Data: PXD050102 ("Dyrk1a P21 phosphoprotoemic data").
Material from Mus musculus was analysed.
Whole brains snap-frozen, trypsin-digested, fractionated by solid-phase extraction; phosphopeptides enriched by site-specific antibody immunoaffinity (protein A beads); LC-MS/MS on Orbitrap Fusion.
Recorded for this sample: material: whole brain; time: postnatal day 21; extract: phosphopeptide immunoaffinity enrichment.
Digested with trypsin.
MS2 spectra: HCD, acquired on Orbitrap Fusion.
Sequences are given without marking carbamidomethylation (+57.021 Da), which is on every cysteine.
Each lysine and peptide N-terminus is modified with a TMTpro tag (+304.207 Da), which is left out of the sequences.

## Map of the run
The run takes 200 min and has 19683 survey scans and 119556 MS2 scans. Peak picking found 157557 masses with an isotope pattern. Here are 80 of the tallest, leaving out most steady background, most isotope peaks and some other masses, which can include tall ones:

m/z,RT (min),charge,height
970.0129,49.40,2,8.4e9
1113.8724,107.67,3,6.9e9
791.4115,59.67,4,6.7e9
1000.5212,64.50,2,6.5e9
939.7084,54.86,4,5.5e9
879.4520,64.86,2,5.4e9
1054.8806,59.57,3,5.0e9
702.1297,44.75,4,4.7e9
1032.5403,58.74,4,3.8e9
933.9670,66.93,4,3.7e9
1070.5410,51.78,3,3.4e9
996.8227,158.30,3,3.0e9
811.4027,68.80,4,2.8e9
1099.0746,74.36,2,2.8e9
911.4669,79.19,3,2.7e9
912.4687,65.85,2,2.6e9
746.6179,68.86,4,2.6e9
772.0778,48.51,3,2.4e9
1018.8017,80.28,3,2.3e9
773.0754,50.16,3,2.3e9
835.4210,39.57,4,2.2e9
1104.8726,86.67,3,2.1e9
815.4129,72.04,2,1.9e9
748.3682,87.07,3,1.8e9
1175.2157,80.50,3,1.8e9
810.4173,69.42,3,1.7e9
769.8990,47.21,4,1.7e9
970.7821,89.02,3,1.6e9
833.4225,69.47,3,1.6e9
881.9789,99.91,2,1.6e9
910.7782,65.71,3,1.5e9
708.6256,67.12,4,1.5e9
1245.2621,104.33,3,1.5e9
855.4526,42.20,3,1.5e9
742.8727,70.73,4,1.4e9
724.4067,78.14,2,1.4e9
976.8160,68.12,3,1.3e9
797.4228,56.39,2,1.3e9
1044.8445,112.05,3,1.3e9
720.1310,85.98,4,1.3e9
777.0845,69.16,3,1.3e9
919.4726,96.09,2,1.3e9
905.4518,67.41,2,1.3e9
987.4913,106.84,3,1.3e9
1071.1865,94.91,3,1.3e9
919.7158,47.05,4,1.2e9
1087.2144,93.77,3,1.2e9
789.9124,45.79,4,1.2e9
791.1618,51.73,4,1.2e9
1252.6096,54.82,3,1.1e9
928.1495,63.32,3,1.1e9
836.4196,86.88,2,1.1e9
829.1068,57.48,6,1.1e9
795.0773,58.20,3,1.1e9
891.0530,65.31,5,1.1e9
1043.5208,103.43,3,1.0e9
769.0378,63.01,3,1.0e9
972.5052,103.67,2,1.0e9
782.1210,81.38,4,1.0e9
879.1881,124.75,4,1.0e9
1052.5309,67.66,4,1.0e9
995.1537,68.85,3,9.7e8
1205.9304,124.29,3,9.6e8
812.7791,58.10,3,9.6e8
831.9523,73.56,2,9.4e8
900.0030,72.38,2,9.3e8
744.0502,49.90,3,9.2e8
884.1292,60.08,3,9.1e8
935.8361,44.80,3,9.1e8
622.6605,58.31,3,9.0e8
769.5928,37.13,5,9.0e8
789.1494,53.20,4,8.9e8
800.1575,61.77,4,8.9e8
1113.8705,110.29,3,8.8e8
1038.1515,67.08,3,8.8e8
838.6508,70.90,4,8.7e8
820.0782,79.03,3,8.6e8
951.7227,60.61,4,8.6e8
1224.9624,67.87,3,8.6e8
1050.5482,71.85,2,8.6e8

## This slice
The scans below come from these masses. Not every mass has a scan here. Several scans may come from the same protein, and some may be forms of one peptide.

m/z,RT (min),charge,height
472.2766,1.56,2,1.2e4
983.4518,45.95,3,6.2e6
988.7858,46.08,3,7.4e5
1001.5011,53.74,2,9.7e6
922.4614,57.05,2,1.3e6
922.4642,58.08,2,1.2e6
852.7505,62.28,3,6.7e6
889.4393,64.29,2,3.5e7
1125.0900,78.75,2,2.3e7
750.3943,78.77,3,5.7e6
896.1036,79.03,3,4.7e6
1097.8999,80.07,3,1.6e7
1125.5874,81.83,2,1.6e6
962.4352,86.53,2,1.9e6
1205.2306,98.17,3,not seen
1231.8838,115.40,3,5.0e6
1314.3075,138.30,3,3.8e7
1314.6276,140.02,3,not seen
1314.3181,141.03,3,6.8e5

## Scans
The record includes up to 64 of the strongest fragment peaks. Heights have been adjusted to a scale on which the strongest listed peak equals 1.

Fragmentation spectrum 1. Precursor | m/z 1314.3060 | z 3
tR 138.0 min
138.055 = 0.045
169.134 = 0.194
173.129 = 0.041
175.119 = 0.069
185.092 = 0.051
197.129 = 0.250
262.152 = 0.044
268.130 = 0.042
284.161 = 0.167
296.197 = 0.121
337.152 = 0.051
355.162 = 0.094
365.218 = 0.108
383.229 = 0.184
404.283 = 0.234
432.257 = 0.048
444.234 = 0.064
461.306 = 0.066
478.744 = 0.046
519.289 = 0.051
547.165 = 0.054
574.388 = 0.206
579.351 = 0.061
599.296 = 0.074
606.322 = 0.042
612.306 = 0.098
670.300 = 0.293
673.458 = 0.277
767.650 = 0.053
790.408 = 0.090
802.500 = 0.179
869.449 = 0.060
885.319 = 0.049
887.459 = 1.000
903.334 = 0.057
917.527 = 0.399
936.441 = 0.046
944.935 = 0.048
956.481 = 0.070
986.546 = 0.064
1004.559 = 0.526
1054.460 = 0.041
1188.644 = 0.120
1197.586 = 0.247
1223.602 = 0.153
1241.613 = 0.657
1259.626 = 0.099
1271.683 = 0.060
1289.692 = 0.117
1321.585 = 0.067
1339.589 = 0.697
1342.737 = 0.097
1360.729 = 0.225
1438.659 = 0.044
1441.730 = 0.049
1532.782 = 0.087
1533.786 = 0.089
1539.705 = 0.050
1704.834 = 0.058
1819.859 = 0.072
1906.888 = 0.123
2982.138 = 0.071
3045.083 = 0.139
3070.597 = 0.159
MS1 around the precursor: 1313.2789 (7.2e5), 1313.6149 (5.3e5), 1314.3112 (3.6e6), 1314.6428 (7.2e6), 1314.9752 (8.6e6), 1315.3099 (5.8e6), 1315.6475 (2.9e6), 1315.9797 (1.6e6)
Ion assignments:
m/z 175.119: y1 +R
m/z 262.152: y2 +S
m/z 432.257: y4 +GL
m/z 519.289: y5 +S
m/z 606.322: y6 +S
m/z 790.408: y8 +PS
m/z 887.459: y9 +P
m/z 444.234: y9²⁺
m/z 1054.460: y10 +S(+79.97)
m/z 1339.589: y13 +PST
m/z 670.300: y13²⁺
m/z 1438.659: y14 +V
m/z 1539.705: y15 +T
m/z 404.283: b1 +V
m/z 461.306: b2 +G
m/z 574.388: b3 +L
m/z 673.458: b4 +V
m/z 802.500: b5 +E
m/z 917.527: b6 +D
m/z 1004.559: b7 +S
m/z 1188.644: b9 +PS
m/z 1289.692: b10 +T
m/z 1360.729: b11 +A
m/z 1532.782: b13 +GD
m/z 1704.834: b15 +GD
m/z 1819.859: b16 +D
m/z 1906.888: b17 +S
m/z 869.449: y9-H2O
m/z 956.481: y10-H3PO4
m/z 478.744: y10-H3PO4²⁺
m/z 1241.613: y13-H3PO4
m/z 1321.585: y13-H2O
m/z 1441.730: y15-H3PO4
m/z 986.546: b7-H2O
m/z 1271.683: b10-H2O
m/z 169.134: int. PV-CO
m/z 185.092: int. SP
m/z 197.129: int. PV
m/z 284.161: int. SPV
m/z 296.197: int. PVV
m/z 383.229: int. SPVV
m/z 1533.786: b13 iso1
Likeliest peptide: VGLVEDSPSTAGDGDDSPVVSLTVPSTS(+79.97)PPSSSGLSR, confident
Source protein: Phosphofurin acidic cluster sorting protein 1 (Pacs1, Q8K212)

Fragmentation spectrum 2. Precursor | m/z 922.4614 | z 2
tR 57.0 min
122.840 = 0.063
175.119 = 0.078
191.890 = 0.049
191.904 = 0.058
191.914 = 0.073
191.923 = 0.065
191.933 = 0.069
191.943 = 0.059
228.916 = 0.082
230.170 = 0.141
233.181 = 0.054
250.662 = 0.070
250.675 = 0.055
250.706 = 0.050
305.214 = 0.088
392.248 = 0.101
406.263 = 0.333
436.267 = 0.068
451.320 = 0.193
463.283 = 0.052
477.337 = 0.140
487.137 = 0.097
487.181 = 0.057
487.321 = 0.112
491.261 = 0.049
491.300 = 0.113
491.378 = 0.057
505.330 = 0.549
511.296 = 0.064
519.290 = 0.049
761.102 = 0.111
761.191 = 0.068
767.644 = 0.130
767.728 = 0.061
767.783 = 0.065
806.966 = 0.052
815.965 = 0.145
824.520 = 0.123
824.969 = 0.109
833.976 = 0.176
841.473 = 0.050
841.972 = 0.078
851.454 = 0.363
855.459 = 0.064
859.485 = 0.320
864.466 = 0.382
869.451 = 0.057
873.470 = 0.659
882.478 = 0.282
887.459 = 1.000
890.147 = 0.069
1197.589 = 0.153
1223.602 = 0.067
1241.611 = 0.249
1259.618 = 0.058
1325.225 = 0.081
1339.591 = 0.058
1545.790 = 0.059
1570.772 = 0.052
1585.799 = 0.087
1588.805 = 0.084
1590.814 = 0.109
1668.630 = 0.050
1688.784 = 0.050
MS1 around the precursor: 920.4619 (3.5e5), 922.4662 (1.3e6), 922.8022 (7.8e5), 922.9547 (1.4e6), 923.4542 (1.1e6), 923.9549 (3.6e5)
Compared with scan 1, this peptide measures about 2096.99 Da lighter. The peaks in common include scan 1's y1, y5, y9 and y13.
Ion assignments:
m/z 175.119: y1 +R
m/z 519.290: y5
m/z 887.459: y9
m/z 1339.591: y13
m/z 406.263: b1 +T
m/z 505.330: b2 +V
m/z 869.451: y9-H2O
m/z 1241.611: y13-H3PO4
m/z 487.321: b2-H2O
m/z 859.485: b6-H3PO4
m/z 477.337: a2
m/z 873.470: prec-H3PO4²⁺
m/z 305.214: intact tag
Likeliest peptide: TVPSTS(+79.97)PPSSSGLSR, leaning; else TVPS(+79.97)TSPPSSSGLSR, doubtful; else TVPST(+79.97)SPPSSSGLSR, doubtful
The doubt is over which residue is modified.
Source protein: Phosphofurin acidic cluster sorting protein 1 (Pacs1, Q8K212), if the peptide is right

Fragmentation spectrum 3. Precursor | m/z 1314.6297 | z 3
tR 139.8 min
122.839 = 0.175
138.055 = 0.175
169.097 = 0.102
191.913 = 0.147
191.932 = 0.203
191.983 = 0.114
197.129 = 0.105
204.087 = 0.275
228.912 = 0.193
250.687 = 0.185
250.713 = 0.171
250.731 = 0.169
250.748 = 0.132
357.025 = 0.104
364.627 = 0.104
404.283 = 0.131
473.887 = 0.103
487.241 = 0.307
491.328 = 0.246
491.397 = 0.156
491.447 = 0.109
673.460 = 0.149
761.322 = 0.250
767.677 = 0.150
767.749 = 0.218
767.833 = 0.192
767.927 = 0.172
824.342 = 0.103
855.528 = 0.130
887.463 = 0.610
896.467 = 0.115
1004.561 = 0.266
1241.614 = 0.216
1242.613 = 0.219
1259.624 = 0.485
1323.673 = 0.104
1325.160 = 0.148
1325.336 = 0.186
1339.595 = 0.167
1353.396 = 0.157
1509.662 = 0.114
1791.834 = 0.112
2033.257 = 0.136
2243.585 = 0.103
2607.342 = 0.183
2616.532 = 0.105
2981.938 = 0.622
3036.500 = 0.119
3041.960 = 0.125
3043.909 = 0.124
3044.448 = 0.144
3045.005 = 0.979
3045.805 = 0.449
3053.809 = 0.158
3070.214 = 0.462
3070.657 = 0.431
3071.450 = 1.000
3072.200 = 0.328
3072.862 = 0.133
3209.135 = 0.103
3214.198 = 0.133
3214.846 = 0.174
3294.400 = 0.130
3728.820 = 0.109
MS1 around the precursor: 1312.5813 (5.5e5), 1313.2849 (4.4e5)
Ion assignments:
m/z 887.463: y9
m/z 1259.624: y13
m/z 404.283: b1 +V
m/z 673.460: b4 +GLV
m/z 1004.561: b7 +EDS
m/z 1241.614: y13-H2O
m/z 1242.613: y13-NH3
Likeliest peptide: VGLVEDSPSTAGDGDDS(+79.97)PVVSLTVPSTSPPSSSGLSR picked at isotope +1, doubtful; else VGLVEDSPS(+79.97)TAGDGDDSPVVSLTVPSTSPPSSSGLSR picked at isotope +1, doubtful; else VGLVEDSPST(+79.97)AGDGDDSPVVSLTVPSTSPPSSSGLSR picked at isotope +1, doubtful; else VGLVEDSPSTAGDGDDSPVVS(+79.97)LTVPSTSPPSSSGLSR picked at isotope +1, doubtful
The doubt is over which residue is modified.
Source protein: Phosphofurin acidic cluster sorting protein 1 (Pacs1, Q8K212), if the peptide is right

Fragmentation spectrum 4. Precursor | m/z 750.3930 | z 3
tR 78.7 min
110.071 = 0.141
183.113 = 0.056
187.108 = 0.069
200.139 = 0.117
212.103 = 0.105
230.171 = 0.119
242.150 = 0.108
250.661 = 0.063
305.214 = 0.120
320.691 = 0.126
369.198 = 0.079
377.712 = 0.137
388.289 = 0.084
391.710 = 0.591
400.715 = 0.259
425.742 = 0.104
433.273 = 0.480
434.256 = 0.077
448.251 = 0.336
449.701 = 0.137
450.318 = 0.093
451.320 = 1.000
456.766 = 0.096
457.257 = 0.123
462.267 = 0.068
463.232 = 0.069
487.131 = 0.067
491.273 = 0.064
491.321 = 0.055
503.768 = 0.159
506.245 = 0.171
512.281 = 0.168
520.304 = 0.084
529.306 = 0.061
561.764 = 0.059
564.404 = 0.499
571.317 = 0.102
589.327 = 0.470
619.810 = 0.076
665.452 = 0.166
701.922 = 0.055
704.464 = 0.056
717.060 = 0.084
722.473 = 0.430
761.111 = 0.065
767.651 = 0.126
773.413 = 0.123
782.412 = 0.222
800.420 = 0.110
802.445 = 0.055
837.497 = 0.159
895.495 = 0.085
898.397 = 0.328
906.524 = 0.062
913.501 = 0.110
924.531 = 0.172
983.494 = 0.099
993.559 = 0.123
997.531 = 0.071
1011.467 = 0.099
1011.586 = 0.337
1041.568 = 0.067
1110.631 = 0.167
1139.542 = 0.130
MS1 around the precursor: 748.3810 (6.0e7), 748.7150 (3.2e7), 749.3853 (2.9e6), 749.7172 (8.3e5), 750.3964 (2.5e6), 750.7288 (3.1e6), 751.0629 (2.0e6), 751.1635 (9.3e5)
Ion assignments:
m/z 451.320: y1 +K
m/z 564.404: y2 +L
m/z 665.452: y3 +T
m/z 722.473: y4 +G
m/z 837.497: y5 +D
m/z 924.531: y6 +S
m/z 1110.631: y8 +VS
m/z 433.273: b1 +Q
m/z 520.304: b2 +S
m/z 898.397: b5 +S(+79.97)PN
m/z 1139.542: b7 +LQ
m/z 704.464: y4-H2O
m/z 906.524: y6-H2O
m/z 993.559: y7-H2O
m/z 589.327: b3-H3PO4
m/z 800.420: b5-H3PO4
m/z 913.501: b6-H3PO4
m/z 1041.568: b7-H3PO4
m/z 187.108: int. VS
m/z 212.103: int. PN
m/z 242.150: int. LQ
m/z 305.214: intact tag
Likeliest peptide: QSS(+79.97)PNLQVSSDGTLK, confident
Source protein: Protocadherin gamma-C5 (Pcdhgc5, Q91XW9)

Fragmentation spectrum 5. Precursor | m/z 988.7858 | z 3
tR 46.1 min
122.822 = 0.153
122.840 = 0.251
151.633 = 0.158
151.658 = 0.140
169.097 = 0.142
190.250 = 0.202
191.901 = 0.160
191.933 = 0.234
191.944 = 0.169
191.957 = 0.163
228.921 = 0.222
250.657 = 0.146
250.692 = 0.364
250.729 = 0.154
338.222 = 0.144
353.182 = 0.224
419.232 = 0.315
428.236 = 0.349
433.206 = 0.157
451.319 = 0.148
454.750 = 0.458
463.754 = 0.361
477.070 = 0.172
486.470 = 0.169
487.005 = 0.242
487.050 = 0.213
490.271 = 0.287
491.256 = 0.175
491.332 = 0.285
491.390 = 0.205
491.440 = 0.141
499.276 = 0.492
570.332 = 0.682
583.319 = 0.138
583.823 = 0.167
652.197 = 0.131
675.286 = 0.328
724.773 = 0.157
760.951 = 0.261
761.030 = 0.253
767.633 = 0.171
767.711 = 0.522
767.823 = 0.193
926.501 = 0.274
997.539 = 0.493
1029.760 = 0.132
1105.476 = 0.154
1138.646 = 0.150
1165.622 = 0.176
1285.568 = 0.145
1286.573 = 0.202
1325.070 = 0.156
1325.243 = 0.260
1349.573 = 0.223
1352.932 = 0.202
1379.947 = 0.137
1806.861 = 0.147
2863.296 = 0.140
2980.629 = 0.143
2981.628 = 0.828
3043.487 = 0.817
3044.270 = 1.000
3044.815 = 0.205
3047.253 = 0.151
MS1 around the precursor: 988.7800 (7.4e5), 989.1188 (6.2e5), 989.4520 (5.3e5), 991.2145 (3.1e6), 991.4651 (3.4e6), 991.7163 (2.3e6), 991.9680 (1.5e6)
Ion assignments:
m/z 433.206: y3 +EER
m/z 570.332: b3 +GHA
m/z 428.236: b6²⁺ +PST
m/z 926.501: b7 +A
m/z 463.754: b7²⁺
m/z 997.539: b8 +A
m/z 499.276: b8²⁺
m/z 1165.622: b10 +PA
m/z 583.319: b10²⁺
m/z 1105.476: y10-H3PO4
m/z 1349.573: y12-H3PO4
m/z 675.286: y12-H3PO4²⁺
m/z 419.232: b6-H2O²⁺
m/z 454.750: b7-H2O²⁺
m/z 490.271: b8-H2O²⁺
m/z 353.182: int. PAPS
m/z 583.823: b10²⁺ iso1
Likeliest peptide: GHAPSTAAPAPSPAPM(+15.99)SSSVQS(+79.97)DEER, doubtful; else GHAPSTAAPAPSPAPM(+15.99)SSS(+79.97)VQSDEER, doubtful; else GHAPSTAAPAPSPAPM(+15.99)SS(+79.97)SVQSDEER, doubtful; else GHAPSTAAPAPSPAPM(+15.99)S(+79.97)SSVQSDEER, doubtful
The doubt is over which residue is modified.
Source protein: Transmembrane protein 163 (Tmem163, Q8C996)

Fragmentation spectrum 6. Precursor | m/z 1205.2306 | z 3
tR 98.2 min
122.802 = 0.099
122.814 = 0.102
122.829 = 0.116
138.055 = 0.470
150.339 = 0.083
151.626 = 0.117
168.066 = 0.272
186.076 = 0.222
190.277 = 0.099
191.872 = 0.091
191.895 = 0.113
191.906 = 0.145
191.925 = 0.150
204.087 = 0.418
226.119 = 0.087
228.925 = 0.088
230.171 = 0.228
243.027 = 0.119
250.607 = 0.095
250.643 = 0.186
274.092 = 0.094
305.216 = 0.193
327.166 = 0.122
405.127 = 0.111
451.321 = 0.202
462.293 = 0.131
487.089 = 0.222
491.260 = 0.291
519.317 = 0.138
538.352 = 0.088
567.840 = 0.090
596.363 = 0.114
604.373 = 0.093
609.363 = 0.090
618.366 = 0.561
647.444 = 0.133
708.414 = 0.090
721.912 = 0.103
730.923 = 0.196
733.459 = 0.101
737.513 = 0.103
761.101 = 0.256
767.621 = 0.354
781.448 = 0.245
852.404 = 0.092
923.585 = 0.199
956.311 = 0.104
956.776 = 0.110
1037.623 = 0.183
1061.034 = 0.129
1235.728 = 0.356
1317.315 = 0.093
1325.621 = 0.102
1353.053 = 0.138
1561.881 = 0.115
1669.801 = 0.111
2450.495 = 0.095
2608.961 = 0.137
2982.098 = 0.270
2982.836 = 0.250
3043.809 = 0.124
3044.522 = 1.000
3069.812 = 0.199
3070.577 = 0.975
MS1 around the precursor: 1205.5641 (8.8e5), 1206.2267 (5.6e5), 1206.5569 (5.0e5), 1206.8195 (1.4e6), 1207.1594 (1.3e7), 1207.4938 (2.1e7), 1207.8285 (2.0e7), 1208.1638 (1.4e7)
Ion assignments:
m/z 737.513: b1 +K
m/z 923.585: b3 +AD
m/z 462.293: b3²⁺
m/z 1037.623: b4 +N
m/z 519.317: b4²⁺
m/z 567.840: b5²⁺ +P
m/z 1235.728: b6 +T
m/z 618.366: b6²⁺
m/z 730.923: b8²⁺ +PQ
m/z 1561.881: b9 +T
m/z 781.448: b9²⁺
m/z 405.127: y4-H2O
m/z 956.311: y9-H3PO4
m/z 609.363: b6-H2O²⁺
m/z 721.912: b8-H2O²⁺
m/z 3044.522: b24-H2O
m/z 327.166: int. TPQ
m/z 305.216: intact tag
Likeliest peptide: KADNPTPQTPGTSSLSQLGAYGDS(+79.97)EDSDS, doubtful; else KADNPTPQTPGTSSLSQLGAYGDSEDS(+79.97)DS, doubtful; else KADNPTPQTPGTSSLS(+79.97)QLGAYGDSEDSDS, doubtful; else KADNPTPQTPGTSS(+79.97)LSQLGAYGDSEDSDS, doubtful
The doubt is over which residue is modified.
Source protein: Splicing factor YJU2 (Yju2, Q9D6J3), if the peptide is right

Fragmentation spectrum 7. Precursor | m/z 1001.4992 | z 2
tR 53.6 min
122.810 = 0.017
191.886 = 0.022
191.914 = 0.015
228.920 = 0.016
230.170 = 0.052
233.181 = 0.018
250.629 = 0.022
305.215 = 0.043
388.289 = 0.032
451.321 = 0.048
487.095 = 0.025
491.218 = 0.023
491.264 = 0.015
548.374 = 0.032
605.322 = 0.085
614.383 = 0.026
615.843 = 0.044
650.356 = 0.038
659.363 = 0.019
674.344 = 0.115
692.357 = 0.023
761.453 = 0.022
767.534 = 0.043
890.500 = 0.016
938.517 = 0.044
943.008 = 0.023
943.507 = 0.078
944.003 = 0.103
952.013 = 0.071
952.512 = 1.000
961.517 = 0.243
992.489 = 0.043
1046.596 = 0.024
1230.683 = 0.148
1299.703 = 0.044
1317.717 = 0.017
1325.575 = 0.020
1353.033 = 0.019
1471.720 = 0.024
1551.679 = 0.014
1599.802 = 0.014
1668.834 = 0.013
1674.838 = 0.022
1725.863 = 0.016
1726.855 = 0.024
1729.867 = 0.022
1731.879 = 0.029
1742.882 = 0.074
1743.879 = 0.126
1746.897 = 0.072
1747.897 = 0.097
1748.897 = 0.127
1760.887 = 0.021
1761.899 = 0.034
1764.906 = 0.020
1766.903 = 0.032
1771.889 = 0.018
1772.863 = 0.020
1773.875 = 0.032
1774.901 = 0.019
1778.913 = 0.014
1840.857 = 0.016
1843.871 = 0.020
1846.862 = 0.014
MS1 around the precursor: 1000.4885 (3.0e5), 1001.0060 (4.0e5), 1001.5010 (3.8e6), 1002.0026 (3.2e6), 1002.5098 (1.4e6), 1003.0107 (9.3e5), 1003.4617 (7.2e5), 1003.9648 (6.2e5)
Ion assignments:
m/z 451.321: y1 +K
m/z 614.383: y2 +Y
m/z 761.453: y3 +F
m/z 890.500: y4 +E
m/z 1046.596: y5 +R
m/z 1230.683: y7 +PS
m/z 615.843: y7²⁺
m/z 605.322: b3 +GQD
m/z 1551.679: b10
m/z 1299.703: y8-H3PO4
m/z 650.356: y8-H3PO4²⁺
m/z 674.344: b4-H3PO4
m/z 952.512: prec-H3PO4²⁺
m/z 992.489: prec-H2O²⁺
m/z 305.215: intact tag
Likeliest peptide: GQDS(+79.97)PSREFYK, confident
Source protein: Protocadherin gamma-C5 (Pcdhgc5, Q91XW9)

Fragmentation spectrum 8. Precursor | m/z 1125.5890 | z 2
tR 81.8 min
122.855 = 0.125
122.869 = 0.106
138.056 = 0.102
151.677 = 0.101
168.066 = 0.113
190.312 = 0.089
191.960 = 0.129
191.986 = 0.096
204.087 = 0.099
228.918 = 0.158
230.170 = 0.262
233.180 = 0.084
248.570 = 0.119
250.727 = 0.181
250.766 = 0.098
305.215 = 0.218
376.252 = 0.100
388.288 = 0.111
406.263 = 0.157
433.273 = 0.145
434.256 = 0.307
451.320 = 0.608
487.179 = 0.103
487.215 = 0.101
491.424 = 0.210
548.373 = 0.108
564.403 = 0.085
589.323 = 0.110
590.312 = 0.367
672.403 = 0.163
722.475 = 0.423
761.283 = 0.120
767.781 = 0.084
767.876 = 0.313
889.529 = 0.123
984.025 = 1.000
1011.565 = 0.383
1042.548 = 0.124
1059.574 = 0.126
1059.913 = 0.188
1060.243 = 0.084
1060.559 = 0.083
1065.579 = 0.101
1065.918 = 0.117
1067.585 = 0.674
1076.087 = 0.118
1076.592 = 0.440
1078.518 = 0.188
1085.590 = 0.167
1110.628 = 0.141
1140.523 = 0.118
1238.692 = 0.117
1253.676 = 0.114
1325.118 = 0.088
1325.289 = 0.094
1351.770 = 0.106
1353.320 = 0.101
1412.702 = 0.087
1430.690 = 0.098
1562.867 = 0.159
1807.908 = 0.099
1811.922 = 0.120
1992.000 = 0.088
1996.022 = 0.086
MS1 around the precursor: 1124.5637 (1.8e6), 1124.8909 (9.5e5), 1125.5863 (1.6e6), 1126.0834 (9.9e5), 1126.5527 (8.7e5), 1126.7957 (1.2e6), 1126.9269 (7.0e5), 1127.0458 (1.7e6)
Compared with scan 4, this peptide measures about 1.01 Da heavier. Shared peaks include that scan's y1, y2, y4 and y8. Shifted by that mass: that scan's b7 to 1140.523.
Ion assignments:
m/z 451.320: y1 +K
m/z 564.403: y2 +L
m/z 722.475: y4 +GT
m/z 1011.565: y7 +SSD
m/z 1110.628: y8 +V
m/z 1238.692: y9 +Q
m/z 1351.770: y10 +L
m/z 1562.867: y12 +PN
m/z 434.256: b1 +Q(+0.98)
m/z 1140.523: b7
m/z 590.312: b3-H3PO4
m/z 1042.548: b7-H3PO4
m/z 1430.690: b11-H3PO4
m/z 406.263: a1
m/z 1076.592: prec-H3PO4²⁺
m/z 305.215: intact tag
Likeliest peptide: Q(+0.98)S(+79.97)SPNLQVSSDGTLK, fairly confident
Source protein: Protocadherin gamma-C5 (Pcdhgc5, Q91XW9)

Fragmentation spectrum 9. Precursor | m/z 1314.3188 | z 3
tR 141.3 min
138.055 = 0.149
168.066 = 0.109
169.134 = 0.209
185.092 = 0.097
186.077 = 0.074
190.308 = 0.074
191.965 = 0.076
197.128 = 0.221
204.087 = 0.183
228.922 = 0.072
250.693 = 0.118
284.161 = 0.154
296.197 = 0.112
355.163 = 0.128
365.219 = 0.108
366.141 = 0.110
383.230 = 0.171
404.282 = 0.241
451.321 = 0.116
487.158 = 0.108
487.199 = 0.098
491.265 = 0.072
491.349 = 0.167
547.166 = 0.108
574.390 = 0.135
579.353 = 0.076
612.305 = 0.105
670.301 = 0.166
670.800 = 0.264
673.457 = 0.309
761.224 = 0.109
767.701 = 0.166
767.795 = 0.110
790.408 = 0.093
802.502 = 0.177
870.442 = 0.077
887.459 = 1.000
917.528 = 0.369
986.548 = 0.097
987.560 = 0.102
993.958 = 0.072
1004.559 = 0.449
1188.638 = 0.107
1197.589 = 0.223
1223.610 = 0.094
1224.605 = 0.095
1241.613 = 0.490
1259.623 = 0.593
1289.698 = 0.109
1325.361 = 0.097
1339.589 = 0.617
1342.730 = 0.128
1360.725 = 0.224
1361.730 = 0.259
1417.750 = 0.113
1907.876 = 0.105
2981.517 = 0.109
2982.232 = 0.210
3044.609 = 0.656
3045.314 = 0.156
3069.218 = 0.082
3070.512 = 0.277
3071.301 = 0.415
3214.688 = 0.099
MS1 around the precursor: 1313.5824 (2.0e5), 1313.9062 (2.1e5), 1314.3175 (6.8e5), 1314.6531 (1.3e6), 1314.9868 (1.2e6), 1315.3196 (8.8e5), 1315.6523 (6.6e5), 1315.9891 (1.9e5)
The same precursor as scan 1, but 3 min later. The peaks in common include that scan's b7, b9, b10, b11, y8, y9, y13 and y13²⁺.
Ion assignments:
m/z 790.408: y8
m/z 887.459: y9 +P
m/z 1339.589: y13
m/z 670.301: y13²⁺
m/z 404.282: b1 +V
m/z 574.390: b3 +GL
m/z 673.457: b4 +V
m/z 802.502: b5 +E
m/z 917.528: b6 +D
m/z 1004.559: b7 +S
m/z 1188.638: b9 +PS
m/z 1289.698: b10 +T
m/z 1360.725: b11 +A
m/z 1417.750: b12 +G
m/z 870.442: y9-NH3
m/z 1241.613: y13-H3PO4
m/z 986.548: b7-H2O
m/z 1342.730: b11-H2O
m/z 169.134: int. PV-CO
m/z 185.092: int. SP
m/z 197.128: int. PV
m/z 284.161: int. SPV
m/z 296.197: int. PVV
m/z 383.230: int. SPVV
m/z 670.800: y13²⁺ iso1
m/z 987.560: b7-H2O iso1
m/z 1361.730: b11 iso1
Likeliest peptide: VGLVEDSPSTAGDGDDSPVVSLTVPSTS(+79.97)PPSSSGLSR, leaning; else VGLVEDSPSTAGDGDDSPVVSLTVPST(+79.97)SPPSSSGLSR, doubtful; else VGLVEDSPSTAGDGDDSPVVSLTVPS(+79.97)TSPPSSSGLSR, doubtful
The doubt is over which residue is modified.
Source protein: Phosphofurin acidic cluster sorting protein 1 (Pacs1, Q8K212)

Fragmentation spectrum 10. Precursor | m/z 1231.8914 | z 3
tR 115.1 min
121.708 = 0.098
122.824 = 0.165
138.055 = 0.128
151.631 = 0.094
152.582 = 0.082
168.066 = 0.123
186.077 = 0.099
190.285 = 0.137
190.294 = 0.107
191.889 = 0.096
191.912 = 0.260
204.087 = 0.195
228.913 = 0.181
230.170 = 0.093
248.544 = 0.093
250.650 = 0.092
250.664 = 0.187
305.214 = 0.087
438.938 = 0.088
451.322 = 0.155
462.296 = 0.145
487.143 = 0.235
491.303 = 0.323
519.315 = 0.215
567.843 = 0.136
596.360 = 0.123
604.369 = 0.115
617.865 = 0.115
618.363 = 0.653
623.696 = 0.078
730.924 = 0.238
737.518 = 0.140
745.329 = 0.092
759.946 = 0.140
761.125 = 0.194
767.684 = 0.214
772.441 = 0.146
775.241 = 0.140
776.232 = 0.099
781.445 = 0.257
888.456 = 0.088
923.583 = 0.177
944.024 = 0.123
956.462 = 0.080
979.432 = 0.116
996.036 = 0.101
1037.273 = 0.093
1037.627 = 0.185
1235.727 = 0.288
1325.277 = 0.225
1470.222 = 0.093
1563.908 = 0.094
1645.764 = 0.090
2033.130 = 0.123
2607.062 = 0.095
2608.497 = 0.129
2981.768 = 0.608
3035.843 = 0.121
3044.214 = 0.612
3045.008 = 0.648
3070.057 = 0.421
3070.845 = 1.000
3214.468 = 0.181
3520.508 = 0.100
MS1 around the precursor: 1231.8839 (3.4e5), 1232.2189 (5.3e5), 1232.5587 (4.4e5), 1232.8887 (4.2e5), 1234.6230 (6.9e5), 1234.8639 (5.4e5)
Ion assignments:
m/z 737.518: b1 +K
m/z 923.583: b3 +AD
m/z 462.296: b3²⁺
m/z 1037.627: b4 +N
m/z 519.315: b4²⁺
m/z 567.843: b5²⁺ +P
m/z 1235.727: b6 +T
m/z 618.363: b6²⁺
m/z 730.924: b8²⁺ +PQ
m/z 781.445: b9²⁺ +T
m/z 996.036: b14²⁺
m/z 772.441: b9-H2O²⁺
m/z 305.214: intact tag
Likeliest peptide: KADNPTPQTPGTSSLS(+79.97)QLGAYGDSEDS(+79.97)DS, doubtful; else KADNPTPQTPGTSSLS(+79.97)QLGAYGDS(+79.97)EDSDS, doubtful; else KADNPTPQTPGTSSLSQLGAYGDS(+79.97)EDS(+79.97)DS, doubtful; else KADNPTPQT(+79.97)PGTSSLSQLGAYGDSEDS(+79.97)DS, doubtful
The doubt is over which residue is modified.
Source protein: Splicing factor YJU2 (Yju2, Q9D6J3), if the peptide is right

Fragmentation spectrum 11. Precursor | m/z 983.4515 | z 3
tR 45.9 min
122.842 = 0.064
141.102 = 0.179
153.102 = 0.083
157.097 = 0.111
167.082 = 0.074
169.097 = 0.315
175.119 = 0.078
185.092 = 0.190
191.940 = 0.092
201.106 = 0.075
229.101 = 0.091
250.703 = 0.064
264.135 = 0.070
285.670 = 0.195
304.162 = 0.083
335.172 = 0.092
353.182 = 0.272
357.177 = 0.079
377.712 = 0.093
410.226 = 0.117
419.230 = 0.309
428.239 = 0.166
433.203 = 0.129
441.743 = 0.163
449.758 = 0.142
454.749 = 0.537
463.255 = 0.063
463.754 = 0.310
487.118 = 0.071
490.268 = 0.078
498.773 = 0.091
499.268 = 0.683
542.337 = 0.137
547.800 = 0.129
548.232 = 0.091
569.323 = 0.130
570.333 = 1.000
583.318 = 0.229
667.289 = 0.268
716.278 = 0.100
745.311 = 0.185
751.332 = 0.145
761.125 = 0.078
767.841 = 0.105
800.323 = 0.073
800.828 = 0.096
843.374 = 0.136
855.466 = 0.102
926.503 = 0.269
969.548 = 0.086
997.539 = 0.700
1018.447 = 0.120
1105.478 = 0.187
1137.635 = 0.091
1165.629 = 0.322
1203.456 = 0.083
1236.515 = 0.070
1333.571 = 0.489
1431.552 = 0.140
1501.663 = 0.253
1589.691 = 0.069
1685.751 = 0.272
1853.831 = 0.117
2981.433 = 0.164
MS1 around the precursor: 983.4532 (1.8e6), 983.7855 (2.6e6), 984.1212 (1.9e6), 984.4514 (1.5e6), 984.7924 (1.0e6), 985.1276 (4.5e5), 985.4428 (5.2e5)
Ion assignments:
m/z 175.119: y1 +R
m/z 304.162: y2 +E
m/z 433.203: y3 +E
m/z 548.232: y4 +D
m/z 1203.456: y10
m/z 1431.552: y12 +PM
m/z 716.278: y12²⁺
m/z 800.323: y14²⁺ +PA
m/z 570.333: b3 +GHA
m/z 285.670: b3²⁺
m/z 377.712: b5²⁺ +PS
m/z 855.466: b6 +T
m/z 428.239: b6²⁺
m/z 926.503: b7 +A
m/z 463.754: b7²⁺
m/z 997.539: b8 +A
m/z 499.268: b8²⁺
m/z 547.800: b9²⁺ +P
m/z 1165.629: b10 +A
m/z 583.318: b10²⁺
m/z 745.311: y6-H3PO4
m/z 1018.447: y9-H3PO4
m/z 1105.478: y10-H3PO4
m/z 1236.515: y11-H3PO4
m/z 1333.571: y12-H3PO4
m/z 667.289: y12-H3PO4²⁺
m/z 1501.663: y14-H3PO4
m/z 751.332: y14-H3PO4²⁺
m/z 1685.751: y16-H3PO4
m/z 843.374: y16-H3PO4²⁺
m/z 1853.831: y18-H3PO4
m/z 419.230: b6-H2O²⁺
m/z 454.749: b7-H2O²⁺
m/z 490.268: b8-H2O²⁺
m/z 542.337: a3
m/z 969.548: a8
m/z 1137.635: a10
m/z 141.102: int. AP-CO
m/z 157.097: int. PS-CO
m/z 167.082: int. PS-H2O
m/z 169.097: int. AP
m/z 185.092: int. PS
m/z 201.106: int. PM-CO
m/z 229.101: int. PM
m/z 353.182: int. PAPS
m/z 357.177: int. APST
m/z 800.828: y14²⁺ iso1
Likeliest peptide: GHAPSTAAPAPSPAPMSSSVQS(+79.97)DEER, leaning; else GHAPSTAAPAPSPAPMSSS(+79.97)VQSDEER, doubtful; else GHAPSTAAPAPSPAPMSS(+79.97)SVQSDEER, doubtful
The doubt is over which residue is modified.
Source protein: Transmembrane protein 163 (Tmem163, Q8C996)

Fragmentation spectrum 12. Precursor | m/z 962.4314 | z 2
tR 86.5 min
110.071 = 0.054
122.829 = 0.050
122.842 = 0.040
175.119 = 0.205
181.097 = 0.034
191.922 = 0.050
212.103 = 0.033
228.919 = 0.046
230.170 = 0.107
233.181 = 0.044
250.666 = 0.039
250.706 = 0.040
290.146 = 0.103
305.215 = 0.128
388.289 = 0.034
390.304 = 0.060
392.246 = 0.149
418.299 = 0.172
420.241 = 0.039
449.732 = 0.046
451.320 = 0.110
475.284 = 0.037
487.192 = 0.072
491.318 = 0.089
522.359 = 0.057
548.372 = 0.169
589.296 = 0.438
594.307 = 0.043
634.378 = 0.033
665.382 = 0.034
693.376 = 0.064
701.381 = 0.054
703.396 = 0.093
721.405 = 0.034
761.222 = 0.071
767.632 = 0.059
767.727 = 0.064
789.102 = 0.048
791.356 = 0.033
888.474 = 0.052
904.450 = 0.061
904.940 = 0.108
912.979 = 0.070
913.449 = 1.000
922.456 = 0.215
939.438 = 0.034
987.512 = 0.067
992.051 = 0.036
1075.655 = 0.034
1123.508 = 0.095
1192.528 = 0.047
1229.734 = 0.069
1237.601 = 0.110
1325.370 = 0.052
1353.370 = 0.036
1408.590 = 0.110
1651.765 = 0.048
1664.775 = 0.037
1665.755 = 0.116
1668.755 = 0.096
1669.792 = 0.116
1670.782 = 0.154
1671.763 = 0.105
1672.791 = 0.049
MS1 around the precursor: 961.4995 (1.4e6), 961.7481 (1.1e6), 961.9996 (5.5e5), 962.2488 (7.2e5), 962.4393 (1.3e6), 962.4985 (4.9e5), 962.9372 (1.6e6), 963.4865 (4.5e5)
Ion assignments:
m/z 175.119: y1 +R
m/z 290.146: y2 +D
m/z 589.296: y5 +GLE
m/z 791.356: y7 +SD
m/z 1123.508: y10 +GQF
m/z 418.299: b1 +I
m/z 634.378: b3 +SE
m/z 1192.528: y11-H3PO4
m/z 1408.590: y13-H3PO4
m/z 703.396: b4-H3PO4
m/z 888.474: b6-H3PO4
m/z 1237.601: b9-H3PO4
m/z 1651.765: b13-H3PO4
m/z 390.304: a1
m/z 913.449: prec-H3PO4²⁺
m/z 305.215: intact tag
Likeliest peptide: ISES(+79.97)GQFSDGLEDR, confident
Source protein: Transmembrane protein 163 (Tmem163, Q8C996)

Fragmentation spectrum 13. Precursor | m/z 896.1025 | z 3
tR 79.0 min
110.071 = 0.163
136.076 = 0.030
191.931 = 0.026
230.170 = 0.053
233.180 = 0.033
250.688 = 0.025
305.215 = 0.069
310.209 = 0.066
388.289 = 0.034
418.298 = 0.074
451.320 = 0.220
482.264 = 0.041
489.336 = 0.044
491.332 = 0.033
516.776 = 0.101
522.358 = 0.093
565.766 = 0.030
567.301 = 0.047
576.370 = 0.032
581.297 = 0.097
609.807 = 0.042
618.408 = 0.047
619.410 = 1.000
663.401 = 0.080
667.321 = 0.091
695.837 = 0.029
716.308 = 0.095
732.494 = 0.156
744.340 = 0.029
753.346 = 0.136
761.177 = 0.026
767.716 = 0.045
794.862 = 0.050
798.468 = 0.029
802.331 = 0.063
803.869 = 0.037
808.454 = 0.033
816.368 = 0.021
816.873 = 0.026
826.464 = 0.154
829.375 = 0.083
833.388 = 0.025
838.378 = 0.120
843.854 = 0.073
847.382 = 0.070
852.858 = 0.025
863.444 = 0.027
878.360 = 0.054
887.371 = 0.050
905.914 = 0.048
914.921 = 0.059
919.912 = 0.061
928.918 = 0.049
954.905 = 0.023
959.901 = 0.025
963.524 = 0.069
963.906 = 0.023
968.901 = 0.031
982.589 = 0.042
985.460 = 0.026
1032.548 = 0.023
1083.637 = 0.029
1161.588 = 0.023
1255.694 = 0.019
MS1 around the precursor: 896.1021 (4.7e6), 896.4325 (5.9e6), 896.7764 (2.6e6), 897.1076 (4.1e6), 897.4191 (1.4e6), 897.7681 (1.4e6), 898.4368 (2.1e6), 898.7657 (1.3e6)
Ion assignments:
m/z 451.320: y1 +K
m/z 522.358: y2 +A
m/z 619.410: y3 +P
m/z 310.209: y3²⁺
m/z 732.494: y4 +L
m/z 982.589: y6 +SY
m/z 1083.637: y7 +T
m/z 1255.694: y9 +GD
m/z 418.298: b1 +I
m/z 489.336: b2 +A
m/z 576.370: b3 +S
m/z 663.401: b4 +S
m/z 826.464: b5 +Y
m/z 963.524: b6 +H
m/z 482.264: b6²⁺
m/z 565.766: b7²⁺ +S(+79.97)
m/z 716.308: b10²⁺ +EGD
m/z 802.331: b12²⁺ +GD
m/z 852.858: b13²⁺ +T
m/z 808.454: b5-H2O
m/z 1032.548: b7-H3PO4
m/z 516.776: b7-H3PO4²⁺
m/z 1161.588: b8-H3PO4
m/z 581.297: b8-H3PO4²⁺
m/z 609.807: b9-H3PO4²⁺
m/z 667.321: b10-H3PO4²⁺
m/z 695.837: b11-H3PO4²⁺
m/z 753.346: b12-H3PO4²⁺
m/z 803.869: b13-H3PO4²⁺
m/z 843.854: b13-H2O²⁺
m/z 847.382: b14-H3PO4²⁺
m/z 887.371: b14-H2O²⁺
m/z 928.918: b15-H3PO4²⁺
m/z 968.901: b15-H2O²⁺
m/z 985.460: b16-H3PO4²⁺
m/z 798.468: a5
m/z 863.444: prec-H3PO4³⁺
m/z 110.071: imm. H
m/z 136.076: imm. Y
m/z 305.215: intact tag
Likeliest peptide: IASSYHS(+79.97)EGDGDTSYLPAK, confident
Source protein: Disks large homolog 5 (Dlg5, E9Q9R9)

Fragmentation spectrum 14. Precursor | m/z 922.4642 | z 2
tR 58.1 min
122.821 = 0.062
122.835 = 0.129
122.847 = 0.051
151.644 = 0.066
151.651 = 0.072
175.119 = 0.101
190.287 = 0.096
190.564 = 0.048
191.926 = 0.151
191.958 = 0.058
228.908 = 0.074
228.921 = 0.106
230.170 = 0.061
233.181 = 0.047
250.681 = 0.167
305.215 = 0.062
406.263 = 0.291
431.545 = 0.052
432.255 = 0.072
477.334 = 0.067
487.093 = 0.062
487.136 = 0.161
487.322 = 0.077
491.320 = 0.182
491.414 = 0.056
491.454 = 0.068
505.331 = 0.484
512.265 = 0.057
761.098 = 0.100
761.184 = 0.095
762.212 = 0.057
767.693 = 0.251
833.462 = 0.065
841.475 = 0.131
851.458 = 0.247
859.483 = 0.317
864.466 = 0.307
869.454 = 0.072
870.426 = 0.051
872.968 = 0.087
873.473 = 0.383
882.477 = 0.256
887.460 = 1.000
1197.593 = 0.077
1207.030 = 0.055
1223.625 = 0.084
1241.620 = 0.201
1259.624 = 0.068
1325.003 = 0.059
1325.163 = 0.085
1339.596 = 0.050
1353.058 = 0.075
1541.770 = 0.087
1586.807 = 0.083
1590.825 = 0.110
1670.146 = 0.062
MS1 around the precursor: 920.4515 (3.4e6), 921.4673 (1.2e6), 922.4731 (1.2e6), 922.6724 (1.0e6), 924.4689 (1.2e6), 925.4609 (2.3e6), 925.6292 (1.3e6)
Compared with scan 1, this peptide measures about 2096.98 Da lighter. The peaks in common include scan 1's y1, y4, y9 and y13.
Ion assignments:
m/z 175.119: y1 +R
m/z 432.255: y4 +GLS
m/z 887.460: y9
m/z 1339.596: y13
m/z 406.263: b1 +T
m/z 505.331: b2 +V
m/z 869.454: y9-H2O
m/z 870.426: y9-NH3
m/z 1241.620: y13-H3PO4
m/z 487.322: b2-H2O
m/z 859.483: b6-H3PO4
m/z 477.334: a2
m/z 873.473: prec-H3PO4²⁺
m/z 305.215: intact tag
Likeliest peptide: TVPSTS(+79.97)PPSSSGLSR, leaning; else TVPS(+79.97)TSPPSSSGLSR, doubtful; else TVPST(+79.97)SPPSSSGLSR, doubtful
The doubt is over which residue is modified.
Source protein: Phosphofurin acidic cluster sorting protein 1 (Pacs1, Q8K212), if the peptide is right

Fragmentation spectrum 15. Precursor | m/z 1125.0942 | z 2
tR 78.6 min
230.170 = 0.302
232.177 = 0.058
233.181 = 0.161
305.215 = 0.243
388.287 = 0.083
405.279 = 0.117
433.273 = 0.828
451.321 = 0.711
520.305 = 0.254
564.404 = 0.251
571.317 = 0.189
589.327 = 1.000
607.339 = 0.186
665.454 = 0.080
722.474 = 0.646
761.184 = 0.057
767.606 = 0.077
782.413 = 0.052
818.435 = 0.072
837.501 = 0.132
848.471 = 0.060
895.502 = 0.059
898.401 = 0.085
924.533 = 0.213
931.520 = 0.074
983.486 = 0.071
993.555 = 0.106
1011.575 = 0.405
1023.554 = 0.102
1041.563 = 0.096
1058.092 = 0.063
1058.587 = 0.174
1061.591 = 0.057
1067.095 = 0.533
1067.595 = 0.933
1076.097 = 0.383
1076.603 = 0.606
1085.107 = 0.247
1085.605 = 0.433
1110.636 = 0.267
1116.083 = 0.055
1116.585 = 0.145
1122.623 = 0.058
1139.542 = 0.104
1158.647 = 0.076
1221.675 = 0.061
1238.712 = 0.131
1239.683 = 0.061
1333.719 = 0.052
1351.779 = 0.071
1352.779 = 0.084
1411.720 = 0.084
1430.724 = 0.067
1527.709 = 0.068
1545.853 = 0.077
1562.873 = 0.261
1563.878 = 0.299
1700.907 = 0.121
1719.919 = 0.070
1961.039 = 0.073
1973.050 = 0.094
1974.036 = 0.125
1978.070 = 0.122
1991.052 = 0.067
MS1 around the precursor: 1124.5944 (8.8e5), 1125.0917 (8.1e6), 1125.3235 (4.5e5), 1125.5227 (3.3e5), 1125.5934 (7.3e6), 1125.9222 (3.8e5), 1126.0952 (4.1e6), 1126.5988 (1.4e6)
The same neutral mass as scan 4, at another charge and at about the same time. Shared peaks include scan 4's b7, y1, y2, y3, y4, y5, y6 and y8.
Ion assignments:
m/z 451.321: y1 +K
m/z 564.404: y2 +L
m/z 665.454: y3 +T
m/z 722.474: y4 +G
m/z 837.501: y5 +D
m/z 924.533: y6 +S
m/z 1110.636: y8 +VS
m/z 1351.779: y10 +LQ
m/z 1562.873: y12 +PN
m/z 433.273: b1 +Q
m/z 520.305: b2 +S
m/z 898.401: b5 +S(+79.97)PN
m/z 1139.542: b7 +LQ
m/z 1527.709: b11
m/z 993.555: y7-H2O
m/z 1221.675: y9-NH3
m/z 1545.853: y12-NH3
m/z 589.327: b3-H3PO4
m/z 1041.563: b7-H3PO4
m/z 405.279: a1
m/z 1076.097: prec-H3PO4²⁺
m/z 1116.083: prec-H2O²⁺
m/z 1116.585: prec-NH3²⁺
m/z 305.215: intact tag
m/z 1076.603: prec-H3PO4²⁺ iso1
m/z 1352.779: y10 iso1
m/z 1563.878: y12 iso1
Likeliest peptide: QSS(+79.97)PNLQVSSDGTLK, confident
Source protein: Protocadherin gamma-C5 (Pcdhgc5, Q91XW9)

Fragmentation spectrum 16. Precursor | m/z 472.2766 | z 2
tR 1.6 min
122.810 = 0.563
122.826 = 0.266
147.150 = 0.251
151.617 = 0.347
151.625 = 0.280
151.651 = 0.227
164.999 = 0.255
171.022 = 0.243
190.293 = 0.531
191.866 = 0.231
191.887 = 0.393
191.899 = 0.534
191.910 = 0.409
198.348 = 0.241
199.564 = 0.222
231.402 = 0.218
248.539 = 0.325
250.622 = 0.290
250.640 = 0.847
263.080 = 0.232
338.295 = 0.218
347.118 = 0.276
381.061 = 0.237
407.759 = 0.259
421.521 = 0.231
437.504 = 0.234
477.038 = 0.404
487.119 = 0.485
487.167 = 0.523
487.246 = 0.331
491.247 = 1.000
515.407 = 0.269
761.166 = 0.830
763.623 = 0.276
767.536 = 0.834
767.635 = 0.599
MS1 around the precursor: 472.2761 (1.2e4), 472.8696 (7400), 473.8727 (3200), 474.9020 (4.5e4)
Ion assignments: -
Likeliest peptide: unknown

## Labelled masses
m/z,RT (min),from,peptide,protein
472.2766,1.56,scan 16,unknown,-
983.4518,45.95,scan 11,GHAPSTAAPAPSPAPMSSSVQS(+79.97)DEER (site uncertain),Tmem163
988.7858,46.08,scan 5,GHAPSTAAPAPSPAPM(+15.99)SSSVQS(+79.97)DEER (site uncertain),Tmem163
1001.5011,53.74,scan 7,GQDS(+79.97)PSREFYK,Pcdhgc5
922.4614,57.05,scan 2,TVPSTS(+79.97)PPSSSGLSR (uncertain),"Pacs1, if the peptide is right"
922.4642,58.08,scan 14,TVPSTS(+79.97)PPSSSGLSR (uncertain),"Pacs1, if the peptide is right"
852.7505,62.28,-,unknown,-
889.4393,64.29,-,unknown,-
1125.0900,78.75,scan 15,QSS(+79.97)PNLQVSSDGTLK,Pcdhgc5
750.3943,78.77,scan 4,QSS(+79.97)PNLQVSSDGTLK,Pcdhgc5
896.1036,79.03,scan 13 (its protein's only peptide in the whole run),IASSYHS(+79.97)EGDGDTSYLPAK,Dlg5 (rests on one peptide)
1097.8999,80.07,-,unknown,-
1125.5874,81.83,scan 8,Q(+0.98)S(+79.97)SPNLQVSSDGTLK,Pcdhgc5
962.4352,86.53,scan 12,ISES(+79.97)GQFSDGLEDR,Tmem163
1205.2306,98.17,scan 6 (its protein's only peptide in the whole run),KADNPTPQTPGTSSLSQLGAYGDS(+79.97)EDSDS (only a guess),"Yju2, if the peptide is right (rests on one peptide)"
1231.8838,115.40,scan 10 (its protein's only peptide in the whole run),KADNPTPQTPGTSSLS(+79.97)QLGAYGDSEDS(+79.97)DS (only a guess),"Yju2, if the peptide is right (rests on one peptide)"
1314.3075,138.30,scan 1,VGLVEDSPSTAGDGDDSPVVSLTVPSTS(+79.97)PPSSSGLSR,Pacs1
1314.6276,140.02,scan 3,VGLVEDSPSTAGDGDDS(+79.97)PVVSLTVPSTSPPSSSGLSR picked at isotope +1 (only a guess),"Pacs1, if the peptide is right"
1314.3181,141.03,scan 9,VGLVEDSPSTAGDGDDSPVVSLTVPSTS(+79.97)PPSSSGLSR (site uncertain),Pacs1

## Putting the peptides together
- Scans 4, 7, 8 and 15: 2 peptides of Protocadherin gamma-C5 (Pcdhgc5, Q91XW9). These scans cover residues 733-758 of its 944 residues.
- Scans 5, 11 and 12: 2 peptides of Transmembrane protein 163 (Tmem163, Q8C996). These scans cover residues 24-49 and 53-66 of its 288 residues.